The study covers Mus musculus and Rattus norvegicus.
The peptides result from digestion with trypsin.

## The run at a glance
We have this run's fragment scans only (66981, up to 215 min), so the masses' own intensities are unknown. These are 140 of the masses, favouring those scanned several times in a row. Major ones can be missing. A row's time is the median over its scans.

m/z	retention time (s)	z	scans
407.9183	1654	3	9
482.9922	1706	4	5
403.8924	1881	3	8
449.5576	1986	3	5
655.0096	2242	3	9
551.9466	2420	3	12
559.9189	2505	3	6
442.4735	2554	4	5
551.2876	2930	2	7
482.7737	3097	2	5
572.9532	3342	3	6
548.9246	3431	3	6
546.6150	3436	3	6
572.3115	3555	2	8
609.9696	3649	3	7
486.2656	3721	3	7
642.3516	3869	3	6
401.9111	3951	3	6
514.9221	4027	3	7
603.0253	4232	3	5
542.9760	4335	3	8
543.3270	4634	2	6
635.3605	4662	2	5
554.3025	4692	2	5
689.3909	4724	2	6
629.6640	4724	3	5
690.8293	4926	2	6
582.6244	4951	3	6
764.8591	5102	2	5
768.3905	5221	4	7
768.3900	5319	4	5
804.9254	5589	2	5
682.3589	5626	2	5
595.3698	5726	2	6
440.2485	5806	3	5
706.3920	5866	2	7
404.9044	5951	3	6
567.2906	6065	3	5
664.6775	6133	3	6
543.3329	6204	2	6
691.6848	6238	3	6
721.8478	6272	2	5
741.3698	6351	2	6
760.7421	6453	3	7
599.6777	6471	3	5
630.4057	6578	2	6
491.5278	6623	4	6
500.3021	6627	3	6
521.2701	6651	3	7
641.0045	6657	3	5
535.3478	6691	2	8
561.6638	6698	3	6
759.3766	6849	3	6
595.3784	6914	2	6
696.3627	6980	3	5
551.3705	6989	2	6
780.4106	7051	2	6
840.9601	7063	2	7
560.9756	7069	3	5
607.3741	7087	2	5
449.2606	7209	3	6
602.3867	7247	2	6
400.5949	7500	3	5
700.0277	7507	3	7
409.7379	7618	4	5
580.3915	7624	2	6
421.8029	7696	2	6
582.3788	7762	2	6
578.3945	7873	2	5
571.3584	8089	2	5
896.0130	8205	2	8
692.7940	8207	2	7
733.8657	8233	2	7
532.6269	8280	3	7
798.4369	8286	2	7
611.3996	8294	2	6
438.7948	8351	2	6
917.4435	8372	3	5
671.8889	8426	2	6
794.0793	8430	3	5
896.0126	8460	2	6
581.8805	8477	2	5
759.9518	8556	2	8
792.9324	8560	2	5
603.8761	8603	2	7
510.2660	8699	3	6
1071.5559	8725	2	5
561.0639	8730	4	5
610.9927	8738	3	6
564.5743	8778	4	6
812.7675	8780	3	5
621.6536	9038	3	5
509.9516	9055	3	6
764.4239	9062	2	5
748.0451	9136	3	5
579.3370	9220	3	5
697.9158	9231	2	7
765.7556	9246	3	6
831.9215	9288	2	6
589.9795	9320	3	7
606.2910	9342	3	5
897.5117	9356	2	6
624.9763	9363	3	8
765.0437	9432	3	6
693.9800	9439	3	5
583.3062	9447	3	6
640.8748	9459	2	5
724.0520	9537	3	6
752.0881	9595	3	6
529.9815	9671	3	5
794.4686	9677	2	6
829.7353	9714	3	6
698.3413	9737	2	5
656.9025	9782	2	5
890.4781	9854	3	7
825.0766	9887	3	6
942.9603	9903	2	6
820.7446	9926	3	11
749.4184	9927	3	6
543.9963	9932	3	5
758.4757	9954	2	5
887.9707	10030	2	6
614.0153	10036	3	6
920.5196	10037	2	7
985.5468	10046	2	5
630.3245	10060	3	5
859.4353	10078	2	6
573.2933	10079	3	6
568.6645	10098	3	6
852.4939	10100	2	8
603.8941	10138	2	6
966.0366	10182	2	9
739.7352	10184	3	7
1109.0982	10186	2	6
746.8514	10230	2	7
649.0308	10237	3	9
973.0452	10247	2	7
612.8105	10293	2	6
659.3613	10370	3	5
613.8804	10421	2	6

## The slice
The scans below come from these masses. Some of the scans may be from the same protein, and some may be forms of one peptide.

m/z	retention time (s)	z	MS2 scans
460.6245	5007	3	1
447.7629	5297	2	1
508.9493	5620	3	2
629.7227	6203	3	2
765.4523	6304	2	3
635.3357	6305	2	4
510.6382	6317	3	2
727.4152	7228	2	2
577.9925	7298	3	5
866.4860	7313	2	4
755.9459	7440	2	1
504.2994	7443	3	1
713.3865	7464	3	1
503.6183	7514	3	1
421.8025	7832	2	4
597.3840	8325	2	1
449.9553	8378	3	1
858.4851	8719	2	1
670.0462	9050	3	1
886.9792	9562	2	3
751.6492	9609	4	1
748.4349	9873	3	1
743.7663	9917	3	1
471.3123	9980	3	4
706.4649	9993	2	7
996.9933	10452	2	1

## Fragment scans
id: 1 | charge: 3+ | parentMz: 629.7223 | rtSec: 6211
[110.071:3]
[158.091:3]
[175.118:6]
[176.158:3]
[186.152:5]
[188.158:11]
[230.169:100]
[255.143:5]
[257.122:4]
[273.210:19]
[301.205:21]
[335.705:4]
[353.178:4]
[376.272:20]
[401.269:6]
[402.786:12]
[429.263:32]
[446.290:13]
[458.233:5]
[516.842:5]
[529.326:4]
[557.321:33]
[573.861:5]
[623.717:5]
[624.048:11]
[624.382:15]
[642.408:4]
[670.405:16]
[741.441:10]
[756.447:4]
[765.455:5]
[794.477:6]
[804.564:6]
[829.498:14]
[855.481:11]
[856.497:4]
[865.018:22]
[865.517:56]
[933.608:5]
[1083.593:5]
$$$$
Identified fragments:
376.27  y1
804.56  y3
402.79  y3²⁺
933.61  y4
516.84  y5²⁺
573.86  y6²⁺
301.21  b1
429.26  b2
557.32  b3
670.41  b4
741.44  b5
855.48  b6
1083.59  b8
756.45  b10²⁺
273.21  a1
401.27  a2
529.33  a3
642.41  a4
623.72  parent-H2O³⁺
624.05  parent-NH3³⁺
257.12  int QQ
230.17  cleaved tag
624.38  parent-NH3³⁺ iso1
Interpretation: (+229.16)-AQQLANVEAK(+229.16)K(+229.16) (99%)
From: Major vault protein (Mvp, Q62667, Rattus norvegicus)

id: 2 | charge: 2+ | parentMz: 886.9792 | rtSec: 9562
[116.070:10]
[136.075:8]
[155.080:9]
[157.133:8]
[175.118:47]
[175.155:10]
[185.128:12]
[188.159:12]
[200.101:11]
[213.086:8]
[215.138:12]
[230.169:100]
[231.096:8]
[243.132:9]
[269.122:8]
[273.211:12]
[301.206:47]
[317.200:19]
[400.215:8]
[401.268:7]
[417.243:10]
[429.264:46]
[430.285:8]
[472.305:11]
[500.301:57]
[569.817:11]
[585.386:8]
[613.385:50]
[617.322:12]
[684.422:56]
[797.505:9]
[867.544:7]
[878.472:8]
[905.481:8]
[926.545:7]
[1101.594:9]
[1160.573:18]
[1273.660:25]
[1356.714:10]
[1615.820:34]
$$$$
Identified fragments:
175.12  y1
417.24  y3
617.32  y5
1160.57  y10
1273.66  y11
301.21  b1
429.26  b2
500.30  b3
613.39  b4
684.42  b5
797.51  b6
926.55  b7
1356.71  b11
400.22  y3-NH3
273.21  a1
401.27  a2
472.31  a3
585.39  a4
878.47  parent-NH3²⁺
157.13  int AL-CO
185.13  int AL
200.10  int QA
213.09  int ET-H2O
215.14  int IE-CO
231.10  int ET
243.13  int IE
230.17  cleaved tag
Interpretation: (+229.16)-AQALAIETEAELER (99%)
From: Major vault protein (Mvp, Q62667, Rattus norvegicus)

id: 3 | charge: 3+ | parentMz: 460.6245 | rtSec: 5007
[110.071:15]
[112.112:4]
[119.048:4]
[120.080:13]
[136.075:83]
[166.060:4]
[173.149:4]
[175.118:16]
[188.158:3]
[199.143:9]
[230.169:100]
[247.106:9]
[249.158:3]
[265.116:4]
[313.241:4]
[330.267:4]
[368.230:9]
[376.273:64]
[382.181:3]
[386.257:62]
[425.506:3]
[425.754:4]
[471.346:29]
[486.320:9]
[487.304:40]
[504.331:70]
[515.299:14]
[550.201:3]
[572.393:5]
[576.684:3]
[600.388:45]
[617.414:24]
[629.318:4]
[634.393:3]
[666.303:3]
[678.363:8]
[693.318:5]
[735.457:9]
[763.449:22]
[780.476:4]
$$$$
Identified fragments:
376.27  y1
504.33  y2
617.41  y3
780.48  y4
487.30  b3
600.39  b4
763.45  b5
486.32  y2-H2O
572.39  a4
735.46  a5
136.08  immonium Y
230.17  cleaved tag
Interpretation: (+229.16)-GTVLYLQK(+229.16) (98%)
From: PH and SEC7 domain-containing protein 3 (Psd3, Q2PFD7, Mus musculus)

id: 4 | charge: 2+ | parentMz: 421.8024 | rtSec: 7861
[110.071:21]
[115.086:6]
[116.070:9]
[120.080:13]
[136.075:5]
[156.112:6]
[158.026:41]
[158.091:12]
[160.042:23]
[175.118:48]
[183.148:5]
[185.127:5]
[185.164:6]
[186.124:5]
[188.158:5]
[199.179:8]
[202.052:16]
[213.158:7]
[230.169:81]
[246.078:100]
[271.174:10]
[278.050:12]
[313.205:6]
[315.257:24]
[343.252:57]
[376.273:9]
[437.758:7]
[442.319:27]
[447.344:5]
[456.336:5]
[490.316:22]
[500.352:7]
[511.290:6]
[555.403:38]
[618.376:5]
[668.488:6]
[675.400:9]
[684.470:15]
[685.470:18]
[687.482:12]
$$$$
Identified fragments: none
Interpretation: unidentified

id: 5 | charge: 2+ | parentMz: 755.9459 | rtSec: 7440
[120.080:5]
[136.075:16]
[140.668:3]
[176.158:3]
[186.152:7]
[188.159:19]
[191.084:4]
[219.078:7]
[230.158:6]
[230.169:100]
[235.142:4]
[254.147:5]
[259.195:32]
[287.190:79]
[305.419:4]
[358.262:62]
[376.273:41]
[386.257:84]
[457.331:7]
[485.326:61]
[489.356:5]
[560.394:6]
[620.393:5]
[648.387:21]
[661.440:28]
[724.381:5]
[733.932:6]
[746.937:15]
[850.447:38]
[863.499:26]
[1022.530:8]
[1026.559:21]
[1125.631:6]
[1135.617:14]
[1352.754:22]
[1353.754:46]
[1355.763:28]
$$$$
Identified fragments:
376.27  y1
489.36  y2
560.39  y3
661.44  y4
863.50  y6
1026.56  y7
1125.63  y8
287.19  b1
386.26  b2
485.33  b3
648.39  b4
850.45  b6
1022.53  b8
1135.62  b9
259.20  a1
358.26  a2
457.33  a3
620.39  a4
746.94  parent-H2O²⁺
136.08  immonium Y
230.17  cleaved tag
Interpretation: (+229.16)-GVVYSDTALK(+229.16) (99%)
From: Death domain-containing membrane protein NRADD (Nradd, Q8K5A9, Rattus norvegicus)

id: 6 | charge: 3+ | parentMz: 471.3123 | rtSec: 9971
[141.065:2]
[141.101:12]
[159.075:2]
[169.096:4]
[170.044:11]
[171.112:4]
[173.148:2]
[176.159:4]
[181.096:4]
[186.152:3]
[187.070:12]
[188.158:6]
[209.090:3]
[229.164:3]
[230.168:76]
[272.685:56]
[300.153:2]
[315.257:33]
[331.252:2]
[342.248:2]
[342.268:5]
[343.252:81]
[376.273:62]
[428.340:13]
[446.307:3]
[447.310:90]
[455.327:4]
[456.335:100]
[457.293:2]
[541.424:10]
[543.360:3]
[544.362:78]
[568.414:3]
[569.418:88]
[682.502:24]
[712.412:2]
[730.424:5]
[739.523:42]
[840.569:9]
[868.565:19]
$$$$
Identified fragments:
376.27  y1
447.31  y2
544.36  y3
272.69  y3²⁺
730.42  y5
343.25  b1
456.34  b2
569.42  b3
682.50  b4
739.52  b5
868.57  b6
712.41  y5-H2O
315.26  a1
428.34  a2
541.42  a3
840.57  a6
141.10  int PA-CO
159.08  int GE-CO
169.10  int PA
171.11  int LG
187.07  int GE
300.15  int LGE
230.17  cleaved tag
Interpretation: (+229.16)-LLILGEPAK(+229.16) (99%)
From: Death domain-containing membrane protein NRADD (Nradd, Q8K5A9, Rattus norvegicus)

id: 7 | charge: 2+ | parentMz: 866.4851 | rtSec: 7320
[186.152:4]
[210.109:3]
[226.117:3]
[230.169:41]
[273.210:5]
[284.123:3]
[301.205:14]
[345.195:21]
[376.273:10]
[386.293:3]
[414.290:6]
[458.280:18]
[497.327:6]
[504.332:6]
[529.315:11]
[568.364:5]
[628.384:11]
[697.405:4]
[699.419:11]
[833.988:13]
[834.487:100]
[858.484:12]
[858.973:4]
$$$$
Identified fragments:
376.27  y1
345.20  b1
458.28  b2
529.32  b3
628.38  b4
699.42  b5
834.49  parent-CH4SO²⁺
226.12  int AGP
284.12  int GPE
230.17  cleaved tag
Interpretation: (+229.16)-DLAVAGPEM(+15.99)QVK(+229.16) (98%)
From: Major vault protein (Mvp, Q62667, Rattus norvegicus)

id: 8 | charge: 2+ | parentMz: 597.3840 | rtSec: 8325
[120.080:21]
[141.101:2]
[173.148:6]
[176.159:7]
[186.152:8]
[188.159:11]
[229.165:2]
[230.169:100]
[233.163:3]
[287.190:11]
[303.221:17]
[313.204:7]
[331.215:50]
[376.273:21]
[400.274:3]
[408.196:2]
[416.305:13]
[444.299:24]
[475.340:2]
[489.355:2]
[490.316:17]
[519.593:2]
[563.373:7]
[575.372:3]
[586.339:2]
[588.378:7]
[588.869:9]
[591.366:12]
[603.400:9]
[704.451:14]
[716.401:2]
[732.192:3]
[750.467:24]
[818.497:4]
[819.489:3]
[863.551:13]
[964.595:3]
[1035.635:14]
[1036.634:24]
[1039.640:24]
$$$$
Identified fragments:
376.27  y1
489.36  y2
603.40  y4
750.47  y5
863.55  y6
331.22  b1
444.30  b2
591.37  b3
818.50  b6
303.22  a1
416.31  a2
563.37  a3
588.38  parent-H2O²⁺
588.87  parent-NH3²⁺
120.08  immonium F
230.17  cleaved tag
Interpretation: (+229.16)-TIFGGIK(+229.16) (30%) or (+229.16)-TLFGGLK(+229.16) (30%) or other (40%)
Leucine and isoleucine cannot be told apart here.
From: Lipase member H (Liph, Q32PY2, Rattus norvegicus) (or a close relative), if the peptide is right

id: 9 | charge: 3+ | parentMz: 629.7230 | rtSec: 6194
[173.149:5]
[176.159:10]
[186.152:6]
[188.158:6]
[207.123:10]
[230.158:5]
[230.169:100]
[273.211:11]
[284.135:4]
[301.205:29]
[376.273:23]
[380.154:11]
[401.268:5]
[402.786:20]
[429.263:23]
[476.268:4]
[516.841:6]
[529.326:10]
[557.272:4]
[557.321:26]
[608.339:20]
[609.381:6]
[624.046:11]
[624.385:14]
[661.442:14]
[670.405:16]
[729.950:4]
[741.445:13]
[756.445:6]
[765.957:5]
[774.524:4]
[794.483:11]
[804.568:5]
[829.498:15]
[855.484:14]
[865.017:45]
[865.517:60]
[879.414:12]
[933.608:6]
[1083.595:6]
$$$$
Same precursor as scan 1 and at about the same time. The peaks in common include scan 1's b6, b8, b10²⁺, y1, y3, y3²⁺, y4 and y5²⁺.
Identified fragments:
376.27  y1
804.57  y3
402.79  y3²⁺
933.61  y4
516.84  y5²⁺
609.38  y7²⁺
729.95  y9²⁺
301.21  b1
429.26  b2
557.32  b3
670.41  b4
741.45  b5
855.48  b6
1083.60  b8
756.45  b10²⁺
273.21  a1
401.27  a2
529.33  a3
624.05  parent-NH3³⁺
230.17  cleaved tag
624.39  parent-NH3³⁺ iso1
Interpretation: (+229.16)-AQQLANVEAK(+229.16)K(+229.16) (99%)
From: Major vault protein (Mvp, Q62667, Rattus norvegicus)

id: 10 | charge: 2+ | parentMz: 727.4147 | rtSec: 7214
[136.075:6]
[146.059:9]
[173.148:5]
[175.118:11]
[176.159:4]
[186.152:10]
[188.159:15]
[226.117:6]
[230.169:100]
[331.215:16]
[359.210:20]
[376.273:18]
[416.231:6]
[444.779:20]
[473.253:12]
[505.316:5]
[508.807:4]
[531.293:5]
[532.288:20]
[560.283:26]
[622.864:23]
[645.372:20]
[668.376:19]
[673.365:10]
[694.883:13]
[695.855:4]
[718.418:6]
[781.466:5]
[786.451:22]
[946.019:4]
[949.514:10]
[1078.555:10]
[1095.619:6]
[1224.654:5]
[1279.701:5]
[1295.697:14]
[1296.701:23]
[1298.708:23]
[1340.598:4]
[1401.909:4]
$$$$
Identified fragments:
376.27  y1
505.32  y2
668.38  y3
781.47  y4
1095.62  y8
359.21  b1
416.23  b2
473.25  b3
560.28  b4
673.37  b5
786.45  b6
949.51  b7
1078.56  b8
331.22  a1
532.29  a4
645.37  a5
136.08  immonium Y
230.17  cleaved tag
Interpretation: (+229.16)-EGGSLIYEK(+229.16) (99%)
From: Sodium-coupled neutral amino acid transporter 4 (Slc38a4, Q9EQ25, Rattus norvegicus)

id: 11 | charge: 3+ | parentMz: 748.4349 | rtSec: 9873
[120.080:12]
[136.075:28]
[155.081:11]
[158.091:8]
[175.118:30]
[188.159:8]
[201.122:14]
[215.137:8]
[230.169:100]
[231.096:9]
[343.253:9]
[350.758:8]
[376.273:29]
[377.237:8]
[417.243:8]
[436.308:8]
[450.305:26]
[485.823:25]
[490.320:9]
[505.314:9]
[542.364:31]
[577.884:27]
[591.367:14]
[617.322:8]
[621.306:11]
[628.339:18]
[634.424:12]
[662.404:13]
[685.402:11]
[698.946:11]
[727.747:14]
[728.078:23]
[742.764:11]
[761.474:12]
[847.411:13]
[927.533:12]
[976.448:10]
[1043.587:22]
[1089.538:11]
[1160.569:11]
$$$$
Relative to scan 2, the neutral mass is about 470.34 Da heavier. Recurring here: scan 2's y1, y3, y5 and y10.
Identified fragments:
175.12  y1
417.24  y3
617.32  y5
847.41  y7
976.45  y8
1089.54  y9
1160.57  y10
343.25  b1
350.76  b2²⁺
450.31  b4²⁺
485.82  b5²⁺
542.36  b6²⁺
577.88  b7²⁺
634.42  b8²⁺
698.95  b9²⁺
158.09  y1-NH3
742.76  parent-NH3³⁺
231.10  int ET
230.17  cleaved tag
Interpretation: (+229.16)-LK(+229.16)AQALAIETEAELER (99%)
From: Major vault protein (Mvp, Q62667, Rattus norvegicus)

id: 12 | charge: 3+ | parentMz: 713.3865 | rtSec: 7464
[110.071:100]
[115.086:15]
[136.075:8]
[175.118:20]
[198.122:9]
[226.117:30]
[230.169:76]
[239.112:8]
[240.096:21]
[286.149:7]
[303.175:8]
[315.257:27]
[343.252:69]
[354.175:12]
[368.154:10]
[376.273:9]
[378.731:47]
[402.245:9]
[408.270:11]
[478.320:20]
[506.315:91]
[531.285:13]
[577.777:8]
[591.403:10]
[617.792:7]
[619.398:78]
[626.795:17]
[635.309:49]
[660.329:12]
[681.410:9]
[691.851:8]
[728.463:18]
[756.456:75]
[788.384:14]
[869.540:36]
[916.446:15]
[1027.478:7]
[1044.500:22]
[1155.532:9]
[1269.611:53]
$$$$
Identified fragments:
175.12  y1
303.18  y2
402.25  y3
531.29  y4
660.33  y5
788.38  y6
916.45  y7
1044.50  y8
1269.61  y10
635.31  y10²⁺
691.85  y11²⁺
343.25  b1
506.32  b2
619.40  b3
756.46  b4
378.73  b4²⁺
869.54  b5
286.15  y2-NH3
1027.48  y8-NH3
1155.53  y9-NH3
577.78  y9-H2O²⁺
626.80  y10-NH3²⁺
315.26  a1
478.32  a2
591.40  a3
728.46  a4
198.12  int PQ-CO
226.12  int PQ
354.18  int PQQ
110.07  immonium H
136.08  immonium Y
230.17  cleaved tag
Interpretation: (+229.16)-LYLHIPQQQQEEVQR (99%)
From: Death domain-containing membrane protein NRADD (Nradd, Q8K5A9, Rattus norvegicus)

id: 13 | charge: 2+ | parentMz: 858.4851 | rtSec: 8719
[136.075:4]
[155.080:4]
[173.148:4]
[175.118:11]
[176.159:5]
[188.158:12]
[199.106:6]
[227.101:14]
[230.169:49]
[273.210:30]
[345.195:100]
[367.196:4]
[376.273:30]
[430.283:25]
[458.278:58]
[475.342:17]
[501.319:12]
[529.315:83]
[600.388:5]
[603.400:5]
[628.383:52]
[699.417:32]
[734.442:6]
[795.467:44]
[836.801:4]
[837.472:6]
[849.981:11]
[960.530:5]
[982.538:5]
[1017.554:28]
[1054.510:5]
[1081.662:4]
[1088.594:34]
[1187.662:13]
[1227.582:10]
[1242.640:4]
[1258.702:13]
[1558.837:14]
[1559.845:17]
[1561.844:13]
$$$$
Relative to scan 7, the neutral mass is about 16.00 Da lighter. Shared peaks include that scan's b1, b2, b3, b4, b5 and y1.
Identified fragments:
376.27  y1
475.34  y2
603.40  y3
734.44  y4
960.53  y6
1017.55  y7
1088.59  y8
1187.66  y9
1258.70  y10
345.20  b1
458.28  b2
529.32  b3
628.38  b4
699.42  b5
982.54  b8
430.28  a2
501.32  a3
600.39  a4
849.98  parent-NH3²⁺
155.08  int GP
199.11  int PE-CO
227.10  int PE
230.17  cleaved tag
Interpretation: (+229.16)-DLAVAGPEMQVK(+229.16) (99%)
From: Major vault protein (Mvp, Q62667, Rattus norvegicus)

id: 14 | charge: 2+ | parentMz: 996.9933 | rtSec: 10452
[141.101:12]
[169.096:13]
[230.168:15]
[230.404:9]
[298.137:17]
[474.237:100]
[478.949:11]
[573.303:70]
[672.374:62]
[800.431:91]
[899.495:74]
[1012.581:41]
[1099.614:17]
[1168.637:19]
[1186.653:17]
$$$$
Identified fragments:
474.24  b2
573.30  b3
672.37  b4
800.43  b5
899.50  b6
1012.58  b7
1099.61  b8
1186.65  b9
1168.64  b9-H2O
141.10  int PA-CO
169.10  int PA
298.14  int PAE
230.17  cleaved tag
Interpretation: (+229.16)-EDVVQVLSSPAEGC(+45.99)SVV (99%)
From: Death domain-containing membrane protein NRADD (Nradd, Q8K5A9, Rattus norvegicus)

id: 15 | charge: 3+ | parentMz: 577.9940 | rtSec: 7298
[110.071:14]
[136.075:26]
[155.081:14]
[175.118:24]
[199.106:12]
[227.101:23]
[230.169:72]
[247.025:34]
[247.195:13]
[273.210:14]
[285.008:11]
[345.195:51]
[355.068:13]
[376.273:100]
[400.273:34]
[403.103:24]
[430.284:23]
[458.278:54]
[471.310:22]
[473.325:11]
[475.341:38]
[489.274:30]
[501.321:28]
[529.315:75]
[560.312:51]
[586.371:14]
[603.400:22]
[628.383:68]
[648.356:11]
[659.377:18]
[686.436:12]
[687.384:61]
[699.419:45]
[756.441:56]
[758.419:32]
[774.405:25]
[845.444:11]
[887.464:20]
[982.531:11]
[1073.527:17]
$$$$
Same neutral mass as scan 7, at another charge and at about the same time. The peaks in common include that scan's b1, b2, b3, b4, b5 and y1.
Identified fragments:
376.27  y1
475.34  y2
603.40  y3
345.20  b1
458.28  b2
529.32  b3
628.38  b4
699.42  b5
756.44  b6
982.53  b8
586.37  y3-NH3
686.44  y4-CH4SO
430.28  a2
501.32  a3
155.08  int GP
199.11  int PE-CO
227.10  int PE
230.17  cleaved tag
Interpretation: (+229.16)-DLAVAGPEM(+15.99)QVK(+229.16) (99%)
From: Major vault protein (Mvp, Q62667, Rattus norvegicus)

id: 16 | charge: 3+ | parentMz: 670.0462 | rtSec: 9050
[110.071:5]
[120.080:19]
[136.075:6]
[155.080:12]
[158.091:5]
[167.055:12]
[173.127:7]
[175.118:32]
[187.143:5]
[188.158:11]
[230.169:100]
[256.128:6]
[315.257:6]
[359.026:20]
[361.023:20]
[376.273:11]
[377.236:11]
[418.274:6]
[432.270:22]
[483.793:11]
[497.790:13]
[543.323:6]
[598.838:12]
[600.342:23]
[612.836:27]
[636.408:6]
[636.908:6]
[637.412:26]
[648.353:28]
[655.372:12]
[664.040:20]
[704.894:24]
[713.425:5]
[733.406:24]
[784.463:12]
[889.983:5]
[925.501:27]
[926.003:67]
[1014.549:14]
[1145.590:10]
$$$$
Identified fragments:
175.12  y1
543.32  y5
600.34  y6
713.43  y7
784.46  y8
1014.55  y10
1145.59  y11
377.24  b1
432.27  b3²⁺
497.79  b4²⁺
612.84  b6²⁺
648.35  b7²⁺
704.89  b8²⁺
733.41  b9²⁺
158.09  y1-NH3
664.04  parent-H2O³⁺
155.08  int GP
256.13  int PGT
120.08  immonium F
230.17  cleaved tag
Interpretation: (+229.16)-FK(+229.16)EMTEALGPGTIR (99%)
From: Major vault protein (Mvp, Q62667, Rattus norvegicus)

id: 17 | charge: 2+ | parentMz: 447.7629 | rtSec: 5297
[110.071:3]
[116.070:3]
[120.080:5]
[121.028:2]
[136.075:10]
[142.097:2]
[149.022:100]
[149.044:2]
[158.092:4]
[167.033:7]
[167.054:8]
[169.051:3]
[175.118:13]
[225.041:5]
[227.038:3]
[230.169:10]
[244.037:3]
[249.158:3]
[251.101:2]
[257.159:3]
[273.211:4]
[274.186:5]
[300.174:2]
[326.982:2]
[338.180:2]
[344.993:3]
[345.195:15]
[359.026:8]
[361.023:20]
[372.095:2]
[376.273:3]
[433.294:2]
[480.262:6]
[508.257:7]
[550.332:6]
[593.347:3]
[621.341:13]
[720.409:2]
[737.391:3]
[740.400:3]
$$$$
Identified fragments: none
Interpretation: no reliable match

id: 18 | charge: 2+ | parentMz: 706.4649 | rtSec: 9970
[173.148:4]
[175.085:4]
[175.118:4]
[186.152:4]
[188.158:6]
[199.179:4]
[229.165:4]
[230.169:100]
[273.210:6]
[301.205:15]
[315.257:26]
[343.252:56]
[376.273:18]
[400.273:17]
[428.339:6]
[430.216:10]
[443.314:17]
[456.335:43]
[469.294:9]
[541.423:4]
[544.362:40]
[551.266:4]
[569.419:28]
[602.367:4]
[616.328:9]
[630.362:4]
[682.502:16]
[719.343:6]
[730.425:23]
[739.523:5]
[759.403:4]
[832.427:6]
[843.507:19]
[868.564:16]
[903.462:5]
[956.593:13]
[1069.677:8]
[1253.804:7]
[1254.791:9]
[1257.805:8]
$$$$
The same neutral mass as scan 6, at another charge and at about the same time. Shared peaks include that scan's b2, b3, b4, b5, b6, y1, y3 and y5.
Identified fragments:
376.27  y1
544.36  y3
730.43  y5
843.51  y6
956.59  y7
1069.68  y8
343.25  b1
456.34  b2
569.42  b3
682.50  b4
739.52  b5
868.56  b6
315.26  a1
428.34  a2
541.42  a3
230.17  cleaved tag
Interpretation: (+229.16)-LLILGEPAK(+229.16) (99%)
From: Death domain-containing membrane protein NRADD (Nradd, Q8K5A9, Rattus norvegicus)

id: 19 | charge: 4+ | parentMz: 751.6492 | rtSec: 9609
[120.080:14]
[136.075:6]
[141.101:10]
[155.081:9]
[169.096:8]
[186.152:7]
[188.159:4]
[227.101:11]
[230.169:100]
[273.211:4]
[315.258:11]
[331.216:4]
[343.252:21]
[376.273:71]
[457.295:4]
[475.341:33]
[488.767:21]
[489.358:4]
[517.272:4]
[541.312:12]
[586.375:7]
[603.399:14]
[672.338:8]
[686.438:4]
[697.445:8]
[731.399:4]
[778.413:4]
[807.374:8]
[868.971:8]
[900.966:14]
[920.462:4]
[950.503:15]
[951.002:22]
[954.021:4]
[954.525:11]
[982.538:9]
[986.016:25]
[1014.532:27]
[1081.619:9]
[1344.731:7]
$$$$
Relative to scan 15, the neutral mass is about 1271.61 Da heavier. Recurring here: that scan's y1, y2 and y3.
Identified fragments:
376.27  y1
475.34  y2
603.40  y3
488.77  y6²⁺
517.27  y7²⁺
807.37  b5
920.46  b6
900.97  b15²⁺
950.50  b16²⁺
986.02  b17²⁺
1014.53  b18²⁺
586.38  y3-NH3
686.44  y4-CH4SO
672.34  b4-CH4SO
331.22  a1
155.08  int GP
227.10  int PE
230.17  cleaved tag
951.00  b16²⁺ iso1
Interpretation: (+229.16)-EM(+15.99)TEALGPGTIRDLAVAGPEM(+15.99)QVK(+229.16) (90%)
From: Major vault protein (Mvp, Q62667, Rattus norvegicus)

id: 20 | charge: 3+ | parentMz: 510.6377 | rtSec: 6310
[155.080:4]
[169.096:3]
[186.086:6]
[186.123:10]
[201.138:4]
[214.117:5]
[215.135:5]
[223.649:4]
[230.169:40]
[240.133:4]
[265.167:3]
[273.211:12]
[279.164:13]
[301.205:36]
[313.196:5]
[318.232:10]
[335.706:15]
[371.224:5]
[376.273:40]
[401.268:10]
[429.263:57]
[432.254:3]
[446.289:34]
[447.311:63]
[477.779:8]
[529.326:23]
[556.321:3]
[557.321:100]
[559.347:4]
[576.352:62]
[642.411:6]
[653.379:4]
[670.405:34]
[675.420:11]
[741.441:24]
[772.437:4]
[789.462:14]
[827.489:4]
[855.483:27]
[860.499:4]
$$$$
Compared with scan 1, the neutral mass is about 357.25 Da lighter. The peaks in common include scan 1's b1, b2, b3, b4, b5, b6 and y1. Moved by the same mass: scan 1's y3 to 447.31 (y2 here), y4 to 576.35 (y3 here).
Identified fragments:
376.27  y1
447.31  y2
576.35  y3
675.42  y4
789.46  y5
860.50  y6
301.21  b1
429.26  b2
557.32  b3
670.41  b4
741.44  b5
855.48  b6
772.44  y5-NH3
653.38  b4-NH3
273.21  a1
401.27  a2
529.33  a3
642.41  a4
827.49  a6
186.09  int AN
186.12  int NV-CO
214.12  int NV
230.17  cleaved tag
Interpretation: (+229.16)-AQQLANVEAK(+229.16) (99%)
From: Major vault protein (Mvp, Q62667, Rattus norvegicus)

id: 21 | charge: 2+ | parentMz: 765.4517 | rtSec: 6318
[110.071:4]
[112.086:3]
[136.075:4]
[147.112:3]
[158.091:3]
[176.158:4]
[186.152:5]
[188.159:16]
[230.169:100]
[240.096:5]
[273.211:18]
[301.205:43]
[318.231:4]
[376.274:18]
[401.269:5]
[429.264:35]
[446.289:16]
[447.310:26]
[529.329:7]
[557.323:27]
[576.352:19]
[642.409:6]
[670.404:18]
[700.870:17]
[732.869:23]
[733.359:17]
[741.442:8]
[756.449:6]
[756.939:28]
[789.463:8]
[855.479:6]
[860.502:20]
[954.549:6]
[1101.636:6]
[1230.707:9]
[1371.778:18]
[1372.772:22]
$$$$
The same neutral mass as scan 20, at another charge and at about the same time. Recurring here: that scan's b4, b5, b6, y1, y2, y3, y5 and y6.
Identified fragments:
376.27  y1
447.31  y2
576.35  y3
789.46  y5
860.50  y6
1101.64  y8
301.21  b1
429.26  b2
557.32  b3
670.40  b4
741.44  b5
855.48  b6
954.55  b7
273.21  a1
401.27  a2
529.33  a3
642.41  a4
756.45  parent-H2O²⁺
756.94  parent-NH3²⁺
230.17  cleaved tag
Interpretation: (+229.16)-AQQLANVEAK(+229.16) (99%)
From: Major vault protein (Mvp, Q62667, Rattus norvegicus)

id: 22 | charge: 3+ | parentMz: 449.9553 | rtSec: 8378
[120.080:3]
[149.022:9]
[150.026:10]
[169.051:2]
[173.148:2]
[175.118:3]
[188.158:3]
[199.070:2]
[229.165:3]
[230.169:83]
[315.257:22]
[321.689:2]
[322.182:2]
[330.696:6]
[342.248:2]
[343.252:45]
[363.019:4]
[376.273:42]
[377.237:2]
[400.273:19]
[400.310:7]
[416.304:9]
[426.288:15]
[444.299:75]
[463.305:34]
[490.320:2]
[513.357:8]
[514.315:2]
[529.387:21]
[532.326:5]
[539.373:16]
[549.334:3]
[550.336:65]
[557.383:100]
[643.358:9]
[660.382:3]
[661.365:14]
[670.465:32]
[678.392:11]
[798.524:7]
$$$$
Identified fragments:
376.27  y1
463.31  y2
550.34  y3
678.39  y4
343.25  b1
444.30  b2
557.38  b3
670.47  b4
798.52  b5
532.33  y3-H2O
660.38  y4-H2O
661.37  y4-NH3
330.70  y4-H2O²⁺
426.29  b2-H2O
539.37  b3-H2O
315.26  a1
416.30  a2
529.39  a3
230.17  cleaved tag
Interpretation: (+229.16)-ITLLQSSK(+229.16) (99%)
From: CBP80/20-dependent translation initiation factor (Ctif, Q6PEE2, Mus musculus)

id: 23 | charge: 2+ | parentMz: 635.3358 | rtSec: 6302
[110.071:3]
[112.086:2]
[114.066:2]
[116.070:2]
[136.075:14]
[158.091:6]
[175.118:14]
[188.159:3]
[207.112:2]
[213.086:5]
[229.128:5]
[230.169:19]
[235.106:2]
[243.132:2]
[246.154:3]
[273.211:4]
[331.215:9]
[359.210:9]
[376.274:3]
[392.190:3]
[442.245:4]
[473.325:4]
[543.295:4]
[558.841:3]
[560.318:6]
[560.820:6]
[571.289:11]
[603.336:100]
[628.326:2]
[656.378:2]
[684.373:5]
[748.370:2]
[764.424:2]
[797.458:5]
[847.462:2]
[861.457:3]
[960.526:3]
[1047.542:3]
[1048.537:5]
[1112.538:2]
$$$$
Identified fragments:
175.12  y1
246.15  y2
764.42  y6
359.21  b1
748.37  b4
861.46  b5
158.09  y1-NH3
229.13  y2-NH3
392.19  y3-NH3
847.46  y7-CH4SO
442.25  b2-CH4SO
571.29  b3-CH4SO
684.37  b4-CH4SO
797.46  b5-CH4SO
331.22  a1
603.34  parent-CH4SO²⁺
112.09  immonium R-NH3
136.08  immonium Y
230.17  cleaved tag
Interpretation: (+229.16)-EM(+15.99)ELIYAR (99%)
From: Major vault protein (Mvp, Q62667, Rattus norvegicus)

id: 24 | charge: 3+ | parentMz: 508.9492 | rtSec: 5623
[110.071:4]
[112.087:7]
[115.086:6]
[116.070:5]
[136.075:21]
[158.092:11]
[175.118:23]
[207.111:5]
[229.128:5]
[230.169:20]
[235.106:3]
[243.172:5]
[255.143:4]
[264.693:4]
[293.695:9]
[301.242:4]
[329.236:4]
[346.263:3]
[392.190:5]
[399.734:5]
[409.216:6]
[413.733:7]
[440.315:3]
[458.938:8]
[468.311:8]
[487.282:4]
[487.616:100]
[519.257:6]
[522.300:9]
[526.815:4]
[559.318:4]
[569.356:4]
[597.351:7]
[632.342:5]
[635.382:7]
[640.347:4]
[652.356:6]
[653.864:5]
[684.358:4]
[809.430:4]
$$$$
Identified fragments:
175.12  y1
409.22  y3
522.30  y4
635.38  y5
329.24  b1
243.17  b2²⁺
640.35  b8²⁺
158.09  y1-NH3
229.13  y2-NH3
392.19  y3-NH3
468.31  b2-NH3
597.35  b3-NH3
301.24  a1
487.62  parent-CH4SO³⁺
112.09  immonium R-NH3
136.08  immonium Y
230.17  cleaved tag
Interpretation: (+229.16)-VREM(+15.99)ELIYAR (99%)
From: Major vault protein (Mvp, Q62667, Rattus norvegicus)

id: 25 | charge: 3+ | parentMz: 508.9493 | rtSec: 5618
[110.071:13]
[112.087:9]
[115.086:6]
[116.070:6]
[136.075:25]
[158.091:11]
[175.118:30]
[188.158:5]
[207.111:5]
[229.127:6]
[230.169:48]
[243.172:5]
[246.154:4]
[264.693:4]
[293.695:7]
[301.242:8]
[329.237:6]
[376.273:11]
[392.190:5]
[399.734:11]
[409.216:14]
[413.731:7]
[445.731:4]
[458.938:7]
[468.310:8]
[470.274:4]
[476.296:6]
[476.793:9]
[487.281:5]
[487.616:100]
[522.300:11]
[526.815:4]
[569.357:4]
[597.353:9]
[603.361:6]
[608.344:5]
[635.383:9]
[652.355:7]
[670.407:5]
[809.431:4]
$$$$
The same precursor as scan 24 and at about the same time. Shared peaks include scan 24's b1, b2²⁺, y1, y3, y4 and y5.
Identified fragments:
175.12  y1
246.15  y2
409.22  y3
522.30  y4
635.38  y5
329.24  b1
243.17  b2²⁺
445.73  b5²⁺
158.09  y1-NH3
229.13  y2-NH3
392.19  y3-NH3
468.31  b2-NH3
597.35  b3-NH3
301.24  a1
487.62  parent-CH4SO³⁺
112.09  immonium R-NH3
136.08  immonium Y
230.17  cleaved tag
Interpretation: (+229.16)-VREM(+15.99)ELIYAR (99%)
From: Major vault protein (Mvp, Q62667, Rattus norvegicus)

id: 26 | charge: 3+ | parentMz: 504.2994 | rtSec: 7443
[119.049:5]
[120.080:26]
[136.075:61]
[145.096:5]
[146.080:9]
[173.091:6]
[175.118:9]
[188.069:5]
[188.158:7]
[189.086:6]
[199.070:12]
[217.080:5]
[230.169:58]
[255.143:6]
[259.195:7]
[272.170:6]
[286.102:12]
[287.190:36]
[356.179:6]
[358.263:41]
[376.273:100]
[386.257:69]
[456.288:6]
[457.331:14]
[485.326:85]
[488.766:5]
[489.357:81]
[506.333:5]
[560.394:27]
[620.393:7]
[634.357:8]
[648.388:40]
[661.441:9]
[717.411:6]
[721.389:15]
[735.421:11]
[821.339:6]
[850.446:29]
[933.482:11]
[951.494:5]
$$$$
The same neutral mass as scan 5, at another charge and at about the same time. The peaks in common include that scan's b2, b3, b4, b6, y1, y2, y3 and y4.
Identified fragments:
376.27  y1
489.36  y2
560.39  y3
661.44  y4
287.19  b1
386.26  b2
485.33  b3
648.39  b4
735.42  b5
850.45  b6
951.49  b7
717.41  b5-H2O
933.48  b7-H2O
259.20  a1
358.26  a2
457.33  a3
620.39  a4
145.10  int TA-CO
173.09  int TA
189.09  int DT-CO
199.07  int DT-H2O
217.08  int DT
136.08  immonium Y
230.17  cleaved tag
Interpretation: (+229.16)-GVVYSDTALK(+229.16) (99%)
From: Death domain-containing membrane protein NRADD (Nradd, Q8K5A9, Rattus norvegicus)

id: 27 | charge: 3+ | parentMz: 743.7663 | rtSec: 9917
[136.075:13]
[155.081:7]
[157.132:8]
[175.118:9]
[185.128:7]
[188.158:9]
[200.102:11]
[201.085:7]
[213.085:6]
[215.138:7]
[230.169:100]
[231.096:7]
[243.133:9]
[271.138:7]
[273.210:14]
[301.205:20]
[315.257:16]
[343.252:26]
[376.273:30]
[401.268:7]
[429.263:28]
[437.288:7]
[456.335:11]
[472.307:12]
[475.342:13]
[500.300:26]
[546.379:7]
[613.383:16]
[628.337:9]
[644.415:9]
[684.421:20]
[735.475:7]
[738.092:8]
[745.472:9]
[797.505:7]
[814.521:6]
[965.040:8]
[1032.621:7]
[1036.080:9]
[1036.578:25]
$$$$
Relative to scan 2, this peptide measures about 456.33 Da heavier. The peaks in common include scan 2's b1, b2, b3, b4, b5 and b6.
Identified fragments:
376.27  y1
475.34  y2
437.29  y5²⁺
965.04  y15²⁺
301.21  b1
429.26  b2
500.30  b3
613.38  b4
684.42  b5
797.51  b6
273.21  a1
401.27  a2
472.31  a3
738.09  parent-NH3³⁺
230.17  cleaved tag
Interpretation: (+229.16)-AQALAIETEAELERVK(+229.16) (99%)
From: Major vault protein (Mvp, Q62667, Rattus norvegicus)

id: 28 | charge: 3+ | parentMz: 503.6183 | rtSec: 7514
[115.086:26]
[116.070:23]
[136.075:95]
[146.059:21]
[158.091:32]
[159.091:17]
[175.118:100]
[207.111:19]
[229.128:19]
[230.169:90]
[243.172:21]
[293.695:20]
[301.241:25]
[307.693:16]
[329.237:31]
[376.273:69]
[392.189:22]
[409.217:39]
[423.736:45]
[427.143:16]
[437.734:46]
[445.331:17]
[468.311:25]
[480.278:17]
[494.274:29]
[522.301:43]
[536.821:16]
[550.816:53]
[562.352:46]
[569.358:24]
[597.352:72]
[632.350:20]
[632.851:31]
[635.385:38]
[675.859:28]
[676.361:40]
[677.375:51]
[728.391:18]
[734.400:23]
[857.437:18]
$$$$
Against scan 24, the neutral mass is about 15.99 Da lighter. The peaks in common include scan 24's b1, b2²⁺, y1, y3, y4 and y5. Moved by the same mass, divided by the ion's charge: scan 24's b8²⁺ to 632.35.
Identified fragments:
175.12  y1
409.22  y3
522.30  y4
635.39  y5
329.24  b1
243.17  b2²⁺
307.69  b3²⁺
437.73  b5²⁺
494.27  b6²⁺
550.82  b7²⁺
632.35  b8²⁺
158.09  y1-NH3
229.13  y2-NH3
392.19  y3-NH3
468.31  b2-NH3
597.35  b3-NH3
728.39  b4-NH3
857.44  b5-NH3
301.24  a1
136.08  immonium Y
230.17  cleaved tag
Interpretation: (+229.16)-VREMELIYAR (99%)
From: Major vault protein (Mvp, Q62667, Rattus norvegicus)

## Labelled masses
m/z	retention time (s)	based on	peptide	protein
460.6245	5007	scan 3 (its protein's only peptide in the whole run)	(+229.16)-GTVLYLQK(+229.16)	Psd3 (rests on one peptide)
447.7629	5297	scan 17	no label	-
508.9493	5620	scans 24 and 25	(+229.16)-VREM(+15.99)ELIYAR	Mvp
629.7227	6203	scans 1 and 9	(+229.16)-AQQLANVEAK(+229.16)K(+229.16)	Mvp
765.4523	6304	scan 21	(+229.16)-AQQLANVEAK(+229.16)	Mvp
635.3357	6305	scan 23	(+229.16)-EM(+15.99)ELIYAR	Mvp
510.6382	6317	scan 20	(+229.16)-AQQLANVEAK(+229.16)	Mvp
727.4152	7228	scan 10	(+229.16)-EGGSLIYEK(+229.16)	Slc38a4
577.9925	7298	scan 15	(+229.16)-DLAVAGPEM(+15.99)QVK(+229.16)	Mvp
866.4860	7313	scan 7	(+229.16)-DLAVAGPEM(+15.99)QVK(+229.16)	Mvp
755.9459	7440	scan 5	(+229.16)-GVVYSDTALK(+229.16)	Nradd
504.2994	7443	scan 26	(+229.16)-GVVYSDTALK(+229.16)	Nradd
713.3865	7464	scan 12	(+229.16)-LYLHIPQQQQEEVQR	Nradd
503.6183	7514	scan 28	(+229.16)-VREMELIYAR	Mvp
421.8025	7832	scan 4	no label	-
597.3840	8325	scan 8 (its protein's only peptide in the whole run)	(+229.16)-TIFGGIK(+229.16) (only a guess)	Liph (or a close relative), if the peptide is right (rests on one peptide)
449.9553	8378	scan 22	(+229.16)-ITLLQSSK(+229.16)	Ctif
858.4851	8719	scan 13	(+229.16)-DLAVAGPEMQVK(+229.16)	Mvp
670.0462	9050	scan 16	(+229.16)-FK(+229.16)EMTEALGPGTIR	Mvp
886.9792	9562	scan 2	(+229.16)-AQALAIETEAELER	Mvp
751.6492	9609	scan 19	(+229.16)-EM(+15.99)TEALGPGTIRDLAVAGPEM(+15.99)QVK(+229.16)	Mvp
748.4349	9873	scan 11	(+229.16)-LK(+229.16)AQALAIETEAELER	Mvp
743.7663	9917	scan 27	(+229.16)-AQALAIETEAELERVK(+229.16)	Mvp
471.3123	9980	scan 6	(+229.16)-LLILGEPAK(+229.16)	Nradd
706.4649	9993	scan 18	(+229.16)-LLILGEPAK(+229.16)	Nradd
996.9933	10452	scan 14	(+229.16)-EDVVQVLSSPAEGC(+45.99)SVV	Nradd

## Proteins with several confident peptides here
- Scans 1, 2, 7, 9, 11, 13, 15, 16, 19, 20, 21, 23, 24, 25, 27 and 28: 10 peptides of Major vault protein (Mvp, Q62667, Rattus norvegicus). These scans cover residues 746-763, 765-774 and 784-820 of its 861 residues.
- Scans 5, 6, 12, 14, 18 and 26: 4 peptides of Death domain-containing membrane protein NRADD (Nradd, Q8K5A9, Rattus norvegicus). These scans cover residues 8-17, 133-156 and 212-228 of its 228 residues.